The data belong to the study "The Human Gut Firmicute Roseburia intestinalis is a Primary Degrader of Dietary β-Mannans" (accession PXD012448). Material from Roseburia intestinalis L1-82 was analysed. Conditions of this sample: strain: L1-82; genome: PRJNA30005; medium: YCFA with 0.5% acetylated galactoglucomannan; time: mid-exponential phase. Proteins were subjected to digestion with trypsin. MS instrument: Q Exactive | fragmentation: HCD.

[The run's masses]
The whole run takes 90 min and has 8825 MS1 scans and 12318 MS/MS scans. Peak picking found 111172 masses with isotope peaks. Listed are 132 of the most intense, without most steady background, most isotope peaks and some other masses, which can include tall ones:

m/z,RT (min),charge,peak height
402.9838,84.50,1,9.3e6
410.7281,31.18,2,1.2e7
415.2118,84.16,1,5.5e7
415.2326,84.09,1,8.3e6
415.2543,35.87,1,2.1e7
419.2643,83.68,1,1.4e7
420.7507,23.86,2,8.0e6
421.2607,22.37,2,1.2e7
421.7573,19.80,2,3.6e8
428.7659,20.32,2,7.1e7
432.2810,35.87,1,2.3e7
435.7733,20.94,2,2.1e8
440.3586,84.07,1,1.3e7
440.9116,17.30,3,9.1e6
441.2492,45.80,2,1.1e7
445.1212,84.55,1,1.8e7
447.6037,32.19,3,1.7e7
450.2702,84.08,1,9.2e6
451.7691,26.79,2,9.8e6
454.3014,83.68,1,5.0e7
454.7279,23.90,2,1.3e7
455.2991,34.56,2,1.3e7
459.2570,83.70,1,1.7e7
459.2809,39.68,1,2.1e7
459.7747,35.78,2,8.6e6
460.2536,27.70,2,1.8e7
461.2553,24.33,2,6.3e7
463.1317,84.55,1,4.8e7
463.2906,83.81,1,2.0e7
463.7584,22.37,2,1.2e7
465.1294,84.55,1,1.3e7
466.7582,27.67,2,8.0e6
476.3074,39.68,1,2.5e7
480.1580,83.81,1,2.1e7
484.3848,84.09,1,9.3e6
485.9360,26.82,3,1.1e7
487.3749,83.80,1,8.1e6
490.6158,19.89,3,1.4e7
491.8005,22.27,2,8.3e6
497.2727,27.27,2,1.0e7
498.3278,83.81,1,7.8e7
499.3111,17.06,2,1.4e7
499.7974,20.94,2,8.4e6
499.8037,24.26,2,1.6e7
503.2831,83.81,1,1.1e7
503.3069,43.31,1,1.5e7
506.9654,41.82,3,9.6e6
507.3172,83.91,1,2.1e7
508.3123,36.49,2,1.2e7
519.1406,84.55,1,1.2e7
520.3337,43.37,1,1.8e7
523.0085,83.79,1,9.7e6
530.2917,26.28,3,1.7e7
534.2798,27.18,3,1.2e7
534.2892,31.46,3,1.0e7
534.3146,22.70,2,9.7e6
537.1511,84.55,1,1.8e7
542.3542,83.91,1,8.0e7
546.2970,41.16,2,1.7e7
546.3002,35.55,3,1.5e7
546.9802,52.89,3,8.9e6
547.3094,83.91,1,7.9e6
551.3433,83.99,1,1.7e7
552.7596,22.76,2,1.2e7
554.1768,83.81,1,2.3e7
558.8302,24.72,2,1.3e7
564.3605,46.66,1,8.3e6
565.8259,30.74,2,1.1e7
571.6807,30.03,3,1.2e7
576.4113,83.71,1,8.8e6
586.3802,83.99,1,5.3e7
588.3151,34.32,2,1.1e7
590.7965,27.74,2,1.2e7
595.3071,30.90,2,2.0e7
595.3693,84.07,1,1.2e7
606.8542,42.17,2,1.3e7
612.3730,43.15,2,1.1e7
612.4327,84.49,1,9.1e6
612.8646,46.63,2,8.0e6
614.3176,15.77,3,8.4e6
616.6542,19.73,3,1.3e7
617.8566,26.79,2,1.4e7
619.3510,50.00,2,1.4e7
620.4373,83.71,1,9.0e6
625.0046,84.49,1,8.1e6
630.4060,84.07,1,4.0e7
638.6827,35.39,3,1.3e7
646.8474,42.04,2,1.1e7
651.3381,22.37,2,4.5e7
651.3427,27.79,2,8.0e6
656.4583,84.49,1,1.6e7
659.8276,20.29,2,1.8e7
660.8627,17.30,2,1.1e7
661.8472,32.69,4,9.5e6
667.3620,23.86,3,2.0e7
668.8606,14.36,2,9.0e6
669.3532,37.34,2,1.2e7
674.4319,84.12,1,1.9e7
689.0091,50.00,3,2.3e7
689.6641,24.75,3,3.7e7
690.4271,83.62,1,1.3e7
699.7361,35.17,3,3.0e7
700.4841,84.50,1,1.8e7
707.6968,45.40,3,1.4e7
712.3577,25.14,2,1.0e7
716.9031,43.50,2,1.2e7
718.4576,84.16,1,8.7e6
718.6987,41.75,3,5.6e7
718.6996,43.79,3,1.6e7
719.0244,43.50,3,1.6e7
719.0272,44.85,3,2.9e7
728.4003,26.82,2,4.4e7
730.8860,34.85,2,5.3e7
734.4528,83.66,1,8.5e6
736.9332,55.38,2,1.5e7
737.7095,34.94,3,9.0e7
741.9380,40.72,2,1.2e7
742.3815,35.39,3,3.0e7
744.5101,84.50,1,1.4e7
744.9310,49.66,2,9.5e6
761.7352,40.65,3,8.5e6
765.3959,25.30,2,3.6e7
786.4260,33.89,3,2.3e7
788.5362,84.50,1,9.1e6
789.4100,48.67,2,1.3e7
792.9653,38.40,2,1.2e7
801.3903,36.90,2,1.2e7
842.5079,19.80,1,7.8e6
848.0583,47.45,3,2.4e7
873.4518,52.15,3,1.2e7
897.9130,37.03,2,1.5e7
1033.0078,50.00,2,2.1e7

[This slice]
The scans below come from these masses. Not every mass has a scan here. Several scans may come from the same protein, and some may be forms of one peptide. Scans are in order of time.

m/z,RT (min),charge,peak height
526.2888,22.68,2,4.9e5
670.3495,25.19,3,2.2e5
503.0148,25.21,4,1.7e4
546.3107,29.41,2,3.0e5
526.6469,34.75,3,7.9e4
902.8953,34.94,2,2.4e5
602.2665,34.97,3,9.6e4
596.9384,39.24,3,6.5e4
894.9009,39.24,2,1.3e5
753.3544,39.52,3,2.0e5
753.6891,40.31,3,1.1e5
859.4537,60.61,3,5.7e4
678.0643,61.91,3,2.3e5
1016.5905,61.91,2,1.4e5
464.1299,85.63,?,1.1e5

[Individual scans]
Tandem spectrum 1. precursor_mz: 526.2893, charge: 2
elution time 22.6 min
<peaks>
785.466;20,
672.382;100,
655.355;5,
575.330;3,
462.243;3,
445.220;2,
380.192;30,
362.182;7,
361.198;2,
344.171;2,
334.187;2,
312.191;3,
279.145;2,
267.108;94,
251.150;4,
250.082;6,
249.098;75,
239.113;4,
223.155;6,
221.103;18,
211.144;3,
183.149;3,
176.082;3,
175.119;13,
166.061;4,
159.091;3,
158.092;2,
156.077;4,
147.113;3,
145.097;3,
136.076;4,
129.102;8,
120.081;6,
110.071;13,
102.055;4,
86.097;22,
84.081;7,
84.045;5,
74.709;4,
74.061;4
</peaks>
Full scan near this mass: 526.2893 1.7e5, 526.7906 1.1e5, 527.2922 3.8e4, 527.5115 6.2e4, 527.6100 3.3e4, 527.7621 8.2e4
Ranking:
1) EHIPLTWR (confidence 99%)
Fragment matches: T immonium = 74.061 | E-H2O immonium = 84.045 | L/I immonium = 86.097 | a1+ = 102.055 | H immonium = 110.071 | y1-NH3+ = 158.092 | W immonium = 159.091 | y1+ = 175.119 | int. IP-CO = 183.149 | int. IP = 211.144 | int. HI-CO = 223.155 | a2+ = 239.113 | b2-H2O+ = 249.098 | int. HI = 251.150 | b2+ = 267.108 | int. PLT = 312.191 | y2-NH3+ = 344.171 | y2+ = 361.198 | b3-H2O+ = 362.182 | b3+ = 380.192 | y3-NH3+ = 445.220 | y3+ = 462.243 | y4+ = 575.330 | y5-NH3+ = 655.355 | y5+ = 672.382 | y6+ = 785.466

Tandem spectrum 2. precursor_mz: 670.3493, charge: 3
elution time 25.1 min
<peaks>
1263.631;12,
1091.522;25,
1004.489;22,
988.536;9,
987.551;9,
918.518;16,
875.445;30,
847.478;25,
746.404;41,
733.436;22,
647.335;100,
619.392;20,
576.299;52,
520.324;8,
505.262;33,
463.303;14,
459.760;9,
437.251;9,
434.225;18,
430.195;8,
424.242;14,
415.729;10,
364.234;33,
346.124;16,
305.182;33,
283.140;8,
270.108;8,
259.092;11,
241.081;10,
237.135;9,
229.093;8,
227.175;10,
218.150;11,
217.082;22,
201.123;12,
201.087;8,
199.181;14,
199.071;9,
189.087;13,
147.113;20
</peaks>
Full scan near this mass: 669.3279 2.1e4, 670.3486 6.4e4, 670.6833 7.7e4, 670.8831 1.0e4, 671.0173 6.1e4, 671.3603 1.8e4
Ranking:
1) LLHVGVNNASEEVAAAESAK (confidence 99%)
Fragment matches: y1+ = 147.113 | int. SE-CO = 189.087 | int. SE-H2O = 199.071 | a2+ = 199.181 | int. AE = 201.087 | y2-NH3+ = 201.123 | int. SE = 217.082 | y2+ = 218.150 | b2+ = 227.175 | int. NN = 229.093 | int. HV = 237.135 | int. EE-H2O = 241.081 | int. EE = 259.092 | y3+ = 305.182 | int. SEE = 346.124 | b3+ = 364.234 | b8-NH3++ = 415.729 | b8++ = 424.242 | y4+ = 434.225 | b9++ = 459.760 | b4+ = 463.303 | y5+ = 505.262 | b5+ = 520.324 | y6+ = 576.299 | b6+ = 619.392 | y7+ = 647.335 | b7+ = 733.436 | y8+ = 746.404 | b8+ = 847.478 | y9+ = 875.445 | b9+ = 918.518 | y10+ = 1004.489 | y11+ = 1091.522 | b12+ = 1263.631

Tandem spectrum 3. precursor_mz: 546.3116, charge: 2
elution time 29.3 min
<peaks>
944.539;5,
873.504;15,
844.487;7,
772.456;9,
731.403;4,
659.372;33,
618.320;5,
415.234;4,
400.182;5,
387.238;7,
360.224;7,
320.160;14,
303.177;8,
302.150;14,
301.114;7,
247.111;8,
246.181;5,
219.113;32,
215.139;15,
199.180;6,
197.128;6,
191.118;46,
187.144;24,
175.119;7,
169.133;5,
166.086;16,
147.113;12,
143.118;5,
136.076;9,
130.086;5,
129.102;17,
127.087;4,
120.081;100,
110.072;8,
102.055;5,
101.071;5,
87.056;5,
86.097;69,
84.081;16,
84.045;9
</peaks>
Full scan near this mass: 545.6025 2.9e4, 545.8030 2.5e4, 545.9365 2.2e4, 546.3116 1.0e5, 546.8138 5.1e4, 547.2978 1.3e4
Ranking:
1) FATLLGENVK (confidence 99%)
Fragment matches: E-H2O immonium = 84.045 | K-NH3 immonium = 84.081 | L/I immonium = 86.097 | N immonium = 87.056 | E immonium = 102.055 | F immonium = 120.081 | y1-H2O+ = 129.102 | y1-NH3+ = 130.086 | y1+ = 147.113 | int. TL-CO = 187.144 | a2+ = 191.118 | int. TL-H2O = 197.128 | int. TL = 215.139 | b2+ = 219.113 | y2+ = 246.181 | int. GEN = 301.114 | b3-H2O+ = 302.150 | b3+ = 320.160 | y3+ = 360.224 | int. GENV = 400.182 | b4-H2O+ = 415.234 | y6+ = 659.372 | y7+ = 772.456 | y8+ = 873.504 | y9+ = 944.539

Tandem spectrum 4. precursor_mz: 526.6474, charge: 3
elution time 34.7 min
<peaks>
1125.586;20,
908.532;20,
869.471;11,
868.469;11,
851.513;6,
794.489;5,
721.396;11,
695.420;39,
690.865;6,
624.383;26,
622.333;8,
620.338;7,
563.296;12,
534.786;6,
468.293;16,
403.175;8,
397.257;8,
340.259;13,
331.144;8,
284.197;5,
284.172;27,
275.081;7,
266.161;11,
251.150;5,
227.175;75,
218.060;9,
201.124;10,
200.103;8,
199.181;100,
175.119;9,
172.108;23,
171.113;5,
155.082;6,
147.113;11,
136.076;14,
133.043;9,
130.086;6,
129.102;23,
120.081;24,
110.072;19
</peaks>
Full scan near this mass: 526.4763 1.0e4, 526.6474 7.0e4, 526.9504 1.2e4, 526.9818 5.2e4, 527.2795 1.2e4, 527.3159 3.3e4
Ranking:
1) LLIIGC(cam)GGVAGVAIHK (confidence 99%)
Fragment matches: H immonium = 110.072 | y1-H2O+ = 129.102 | y1-NH3+ = 130.086 | C(cam) immonium = 133.043 | y1+ = 147.113 | int. IG = 171.113 | a2+ = 199.181 | int. GC(cam) = 218.060 | b2+ = 227.175 | int. IH = 251.150 | y2-H2O+ = 266.161 | int. GC(cam)G = 275.081 | y2+ = 284.172 | int. IIG = 284.197 | int. IGC(cam) = 331.144 | b3+ = 340.259 | y3+ = 397.257 | y4+ = 468.293 | y11++ = 534.786 | y12++ = 563.296 | y6+ = 624.383 | y7+ = 695.420 | y8+ = 794.489 | y9+ = 851.513 | y10+ = 908.532 | y12+ = 1125.586

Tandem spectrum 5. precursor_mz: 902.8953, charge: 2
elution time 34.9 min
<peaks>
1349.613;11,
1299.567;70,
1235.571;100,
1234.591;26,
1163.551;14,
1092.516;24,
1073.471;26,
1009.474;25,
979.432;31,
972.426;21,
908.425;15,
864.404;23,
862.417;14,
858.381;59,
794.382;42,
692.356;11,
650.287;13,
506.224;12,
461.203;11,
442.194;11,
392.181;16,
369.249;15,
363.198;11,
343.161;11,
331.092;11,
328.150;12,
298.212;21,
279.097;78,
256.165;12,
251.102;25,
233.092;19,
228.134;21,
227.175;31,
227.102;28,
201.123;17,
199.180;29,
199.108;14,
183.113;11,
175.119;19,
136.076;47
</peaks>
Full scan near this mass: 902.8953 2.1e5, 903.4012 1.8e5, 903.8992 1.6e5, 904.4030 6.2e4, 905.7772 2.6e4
Ranking:
1) YDLNPETNPYFM(ox)ER (confidence 99%)
Fragment matches: Y immonium = 136.076 | y1+ = 175.119 | a2+ = 251.102 | b2+ = 279.097 | int. PET = 328.150 | int. DLN = 343.161 | b3+ = 392.181 | int. NPET = 442.194 | b4+ = 506.224 | y10++ = 650.287 | y6-CH4SO+ = 794.382 | y6+ = 858.381 | y7-CH4SO+ = 908.425 | y7+ = 972.426 | y8-CH4SO+ = 1009.474 | y8+ = 1073.471 | y10-CH4SO+ = 1235.571 | y10+ = 1299.567 | y11-CH4SO+ = 1349.613

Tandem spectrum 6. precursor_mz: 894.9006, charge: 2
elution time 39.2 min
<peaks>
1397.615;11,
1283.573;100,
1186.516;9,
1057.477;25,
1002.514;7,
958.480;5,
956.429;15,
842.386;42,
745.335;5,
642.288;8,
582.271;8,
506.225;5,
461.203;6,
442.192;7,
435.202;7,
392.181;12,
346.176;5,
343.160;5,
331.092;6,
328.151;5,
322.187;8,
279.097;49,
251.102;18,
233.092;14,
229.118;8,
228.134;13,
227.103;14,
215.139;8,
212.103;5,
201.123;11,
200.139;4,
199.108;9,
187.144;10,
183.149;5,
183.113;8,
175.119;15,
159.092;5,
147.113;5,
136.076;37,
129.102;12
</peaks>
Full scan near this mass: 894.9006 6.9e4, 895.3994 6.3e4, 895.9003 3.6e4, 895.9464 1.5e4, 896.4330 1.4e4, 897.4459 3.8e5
Against scan 5, the neutral mass is about 15.99 Da lighter. The peaks in common include scan 5's b2+, b3+, b4+ and y1+. Moved by the same mass, divided by the ion's charge: scan 5's y6+ to 842.386, y7+ to 956.429, y8+ to 1057.477, y10+ to 1283.573, y10++ to 642.288.
Ranking:
1) YDLNPETNPYFMER (confidence 99%)
Fragment matches: Y immonium = 136.076 | y1+ = 175.119 | int. PE-CO = 199.108 | int. LN-CO = 200.139 | int. DL-CO = 201.123 | int. NP = 212.103 | int. PE = 227.103 | int. LN = 228.134 | int. DL = 229.118 | a2+ = 251.102 | b2+ = 279.097 | int. PET = 328.151 | int. DLN = 343.160 | b3+ = 392.181 | y3+ = 435.202 | int. NPET = 442.192 | b4+ = 506.225 | y4+ = 582.271 | y10++ = 642.288 | y5+ = 745.335 | y6+ = 842.386 | y7+ = 956.429 | y8+ = 1057.477 | y9+ = 1186.516 | y10+ = 1283.573 | y11+ = 1397.615

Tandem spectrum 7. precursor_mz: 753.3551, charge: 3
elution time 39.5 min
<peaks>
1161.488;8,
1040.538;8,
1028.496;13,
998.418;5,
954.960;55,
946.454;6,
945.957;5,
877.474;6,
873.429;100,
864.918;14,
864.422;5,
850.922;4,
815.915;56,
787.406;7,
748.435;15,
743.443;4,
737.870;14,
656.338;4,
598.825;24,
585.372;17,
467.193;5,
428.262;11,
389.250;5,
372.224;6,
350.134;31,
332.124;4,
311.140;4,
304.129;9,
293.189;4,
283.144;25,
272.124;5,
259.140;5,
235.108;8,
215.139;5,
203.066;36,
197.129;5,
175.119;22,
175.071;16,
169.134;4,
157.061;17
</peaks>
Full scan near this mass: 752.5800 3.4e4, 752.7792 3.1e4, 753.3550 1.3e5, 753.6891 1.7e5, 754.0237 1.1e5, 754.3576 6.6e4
Ranking:
1) SDFYN(deam)GVYDRYEYPVLTR (confidence 99%)
Fragment matches: int. PV-CO = 169.134 | a2+ = 175.071 | y1+ = 175.119 | int. PV = 197.129 | b2+ = 203.066 | int. LT = 215.139 | y2-NH3+ = 259.140 | int. N(deam)GV = 272.124 | int. FY-CO = 283.144 | y5++ = 293.189 | int. FY = 311.140 | b3-H2O+ = 332.124 | b3+ = 350.134 | y3-NH3+ = 372.224 | y3+ = 389.250 | y5+ = 585.372 | y9++ = 598.825 | y10++ = 656.338 | y11++ = 737.870 | y6+ = 748.435 | y12++ = 787.406 | y13++ = 815.915 | y14-H2O++ = 864.422 | y14-NH3++ = 864.918 | y14++ = 873.429 | y7+ = 877.474 | y15-H2O++ = 945.957 | y15-NH3++ = 946.454 | y15++ = 954.960 | y16++ = 1028.496 | y8+ = 1040.538

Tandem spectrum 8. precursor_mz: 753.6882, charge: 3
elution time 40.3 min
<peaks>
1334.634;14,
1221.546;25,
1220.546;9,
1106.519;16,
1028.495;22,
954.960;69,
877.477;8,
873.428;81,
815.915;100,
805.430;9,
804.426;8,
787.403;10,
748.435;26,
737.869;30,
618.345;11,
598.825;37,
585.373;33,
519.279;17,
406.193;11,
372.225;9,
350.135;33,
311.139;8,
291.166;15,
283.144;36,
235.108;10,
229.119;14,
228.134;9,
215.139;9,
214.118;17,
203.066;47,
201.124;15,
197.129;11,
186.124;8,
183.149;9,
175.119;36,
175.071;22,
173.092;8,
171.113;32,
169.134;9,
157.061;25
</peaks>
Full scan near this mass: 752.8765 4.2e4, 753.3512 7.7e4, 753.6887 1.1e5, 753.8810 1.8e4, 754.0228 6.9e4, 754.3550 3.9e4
Ranking:
1) SDFYN(deam)GVYDRYEYPVLTR selected as M+1 (confidence 90%)
Fragment matches: int. PV-CO = 169.134 | a2+ = 175.071 | y1+ = 175.119 | y3-H2O++ = 186.124 | int. PV = 197.129 | b2+ = 203.066 | int. LT = 215.139 | int. FY-CO = 283.144 | int. FY = 311.139 | b3+ = 350.135 | y3-NH3+ = 372.225 | y5+ = 585.373 | y9++ = 598.825 | y11++ = 737.869 | y6+ = 748.435 | y12++ = 787.403 | y13++ = 815.915 | y14++ = 873.428 | y7+ = 877.477 | y15++ = 954.960 | y16++ = 1028.495

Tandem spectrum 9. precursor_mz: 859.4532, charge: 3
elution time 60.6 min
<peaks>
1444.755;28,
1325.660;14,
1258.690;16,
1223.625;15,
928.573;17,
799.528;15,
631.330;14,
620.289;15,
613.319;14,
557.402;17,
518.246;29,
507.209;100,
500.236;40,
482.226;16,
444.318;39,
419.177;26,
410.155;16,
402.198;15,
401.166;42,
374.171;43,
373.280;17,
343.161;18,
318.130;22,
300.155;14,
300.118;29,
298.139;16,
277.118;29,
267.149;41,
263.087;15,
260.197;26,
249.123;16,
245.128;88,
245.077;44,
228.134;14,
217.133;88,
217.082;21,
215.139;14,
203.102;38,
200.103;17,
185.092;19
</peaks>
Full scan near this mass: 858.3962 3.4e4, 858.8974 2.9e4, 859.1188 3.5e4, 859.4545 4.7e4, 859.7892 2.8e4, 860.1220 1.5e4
Ranking:
1) TTDTVITTAQVDADNTEELIALIK selected as M+1 (confidence 98%)
Fragment matches: b2-H2O+ = 185.092 | int. AQ = 200.103 | b2+ = 203.102 | int. IT = 215.139 | int. TD = 217.082 | int. QV = 228.134 | y2+ = 260.197 | b3-H2O+ = 300.118 | b3+ = 318.130 | int. QVD = 343.161 | y3+ = 373.280 | b4-H2O+ = 401.166 | int. TTAQ = 402.198 | b4+ = 419.177 | y4+ = 444.318 | b5-H2O+ = 500.236 | b5+ = 518.246 | y5+ = 557.402 | b6-H2O+ = 613.319 | b6+ = 631.330 | y7+ = 799.528 | y8+ = 928.573 | y11+ = 1258.690 | y13+ = 1444.755

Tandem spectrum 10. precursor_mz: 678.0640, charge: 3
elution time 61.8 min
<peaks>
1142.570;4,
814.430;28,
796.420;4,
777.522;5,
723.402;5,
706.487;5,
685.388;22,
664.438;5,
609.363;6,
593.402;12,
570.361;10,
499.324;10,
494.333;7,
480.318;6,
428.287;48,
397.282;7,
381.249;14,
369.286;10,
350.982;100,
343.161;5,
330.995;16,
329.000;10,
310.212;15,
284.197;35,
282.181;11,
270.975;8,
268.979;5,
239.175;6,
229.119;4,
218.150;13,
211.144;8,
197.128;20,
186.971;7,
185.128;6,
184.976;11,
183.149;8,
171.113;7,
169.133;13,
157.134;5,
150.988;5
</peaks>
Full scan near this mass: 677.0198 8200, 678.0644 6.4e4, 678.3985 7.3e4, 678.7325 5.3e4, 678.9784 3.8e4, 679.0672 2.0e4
Ranking:
1) IGIIPVIALDNVEDAAPLAK (confidence 99%)
Fragment matches: int. IA-CO = 157.134 | int. PV-CO = 169.133 | b2+ = 171.113 | int. IP-CO = 183.149 | int. IA = 185.128 | int. PV = 197.128 | int. IP = 211.144 | y2+ = 218.150 | int. LD = 229.119 | int. APL = 282.181 | b3+ = 284.197 | int. IPV = 310.212 | int. LDN = 343.161 | a4+ = 369.286 | int. GIIP = 381.249 | b4+ = 397.282 | y4+ = 428.287 | b5+ = 494.333 | y5+ = 499.324 | y6+ = 570.361 | b6+ = 593.402 | int. PVIALD = 609.363 | y7+ = 685.388 | b7+ = 706.487 | b8+ = 777.522 | y8-H2O+ = 796.420 | y8+ = 814.430 | y11+ = 1142.570

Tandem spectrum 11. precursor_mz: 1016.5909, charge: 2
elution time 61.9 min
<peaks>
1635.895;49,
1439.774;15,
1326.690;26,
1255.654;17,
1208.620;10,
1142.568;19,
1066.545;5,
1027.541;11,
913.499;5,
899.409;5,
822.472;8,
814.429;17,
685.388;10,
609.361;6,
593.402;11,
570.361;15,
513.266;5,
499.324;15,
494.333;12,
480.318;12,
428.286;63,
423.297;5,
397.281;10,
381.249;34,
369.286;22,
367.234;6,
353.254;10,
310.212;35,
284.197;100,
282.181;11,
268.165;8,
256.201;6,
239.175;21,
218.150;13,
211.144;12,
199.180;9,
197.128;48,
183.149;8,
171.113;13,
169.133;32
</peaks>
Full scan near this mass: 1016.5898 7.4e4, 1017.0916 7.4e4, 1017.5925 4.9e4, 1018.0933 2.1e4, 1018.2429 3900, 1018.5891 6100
Same neutral mass as scan 10, in a different charge state and at about the same time. The peaks in common include that scan's b6+, y2+, y4+, y5+, y6+, y7+, y8+ and y11+.
Ranking:
1) IGIIPVIALDNVEDAAPLAK (confidence 99%)
Fragment matches: int. PV-CO = 169.133 | b2+ = 171.113 | int. IP-CO = 183.149 | int. PV = 197.128 | int. IP = 211.144 | y2+ = 218.150 | a3+ = 256.201 | int. APL = 282.181 | b3+ = 284.197 | int. IPV = 310.212 | a4+ = 369.286 | int. GIIP = 381.249 | b4+ = 397.281 | int. IIPV = 423.297 | y4+ = 428.286 | b5+ = 494.333 | y5+ = 499.324 | y6+ = 570.361 | b6+ = 593.402 | int. PVIALD = 609.361 | y7+ = 685.388 | y8+ = 814.429 | y9+ = 913.499 | y10+ = 1027.541 | y11+ = 1142.568 | y12+ = 1255.654 | y13+ = 1326.690 | y14+ = 1439.774 | y16+ = 1635.895

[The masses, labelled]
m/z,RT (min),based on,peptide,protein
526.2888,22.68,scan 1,EHIPLTWR,4-O-beta-D-mannosyl-D-glucose phosphorylase (C7G6G2)
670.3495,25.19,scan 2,LLHVGVNNASEEVAAAESAK,eda
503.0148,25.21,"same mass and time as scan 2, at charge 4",LLHVGVNNASEEVAAAESAK,eda
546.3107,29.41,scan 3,FATLLGENVK,eda
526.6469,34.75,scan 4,LLIIGC(cam)GGVAGVAIHK,LYS1
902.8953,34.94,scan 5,YDLNPETNPYFM(ox)ER,4-O-beta-D-mannosyl-D-glucose phosphorylase (C7G6G2)
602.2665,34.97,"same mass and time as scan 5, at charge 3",YDLNPETNPYFM(ox)ER,4-O-beta-D-mannosyl-D-glucose phosphorylase (C7G6G2)
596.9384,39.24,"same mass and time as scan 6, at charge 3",YDLNPETNPYFMER,4-O-beta-D-mannosyl-D-glucose phosphorylase (C7G6G2)
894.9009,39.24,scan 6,YDLNPETNPYFMER,4-O-beta-D-mannosyl-D-glucose phosphorylase (C7G6G2)
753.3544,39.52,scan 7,SDFYN(deam)GVYDRYEYPVLTR,4-O-beta-D-mannosyl-D-glucose phosphorylase (C7G6G2)
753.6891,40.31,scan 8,SDFYN(deam)GVYDRYEYPVLTR selected as M+1,4-O-beta-D-mannosyl-D-glucose phosphorylase (C7G6G2)
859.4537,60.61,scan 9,TTDTVITTAQVDADNTEELIALIK selected as M+1,LYS1
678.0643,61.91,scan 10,IGIIPVIALDNVEDAAPLAK,eda
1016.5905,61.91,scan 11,IGIIPVIALDNVEDAAPLAK,eda
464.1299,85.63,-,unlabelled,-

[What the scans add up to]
- Scans 1, 5, 6, 7 and 8: 3 peptides of 4-O-beta-D-mannosyl-D-glucose phosphorylase (ROSINTL182_05475, C7G6G2). These scans cover residues 29-68 of its 397 residues.
- Scans 2, 3, 10 and 11: 3 peptides of 2-dehydro-3-deoxy-phosphogluconate aldolase (eda, C7G665). These scans cover residues 11-30 and 212-241 of its 320 residues.
- Scans 4 and 9: 2 peptides of Carboxynorspermidine synthase (LYS1, C7GAJ7). These scans cover residues 4-19 and 50-73 of its 419 residues.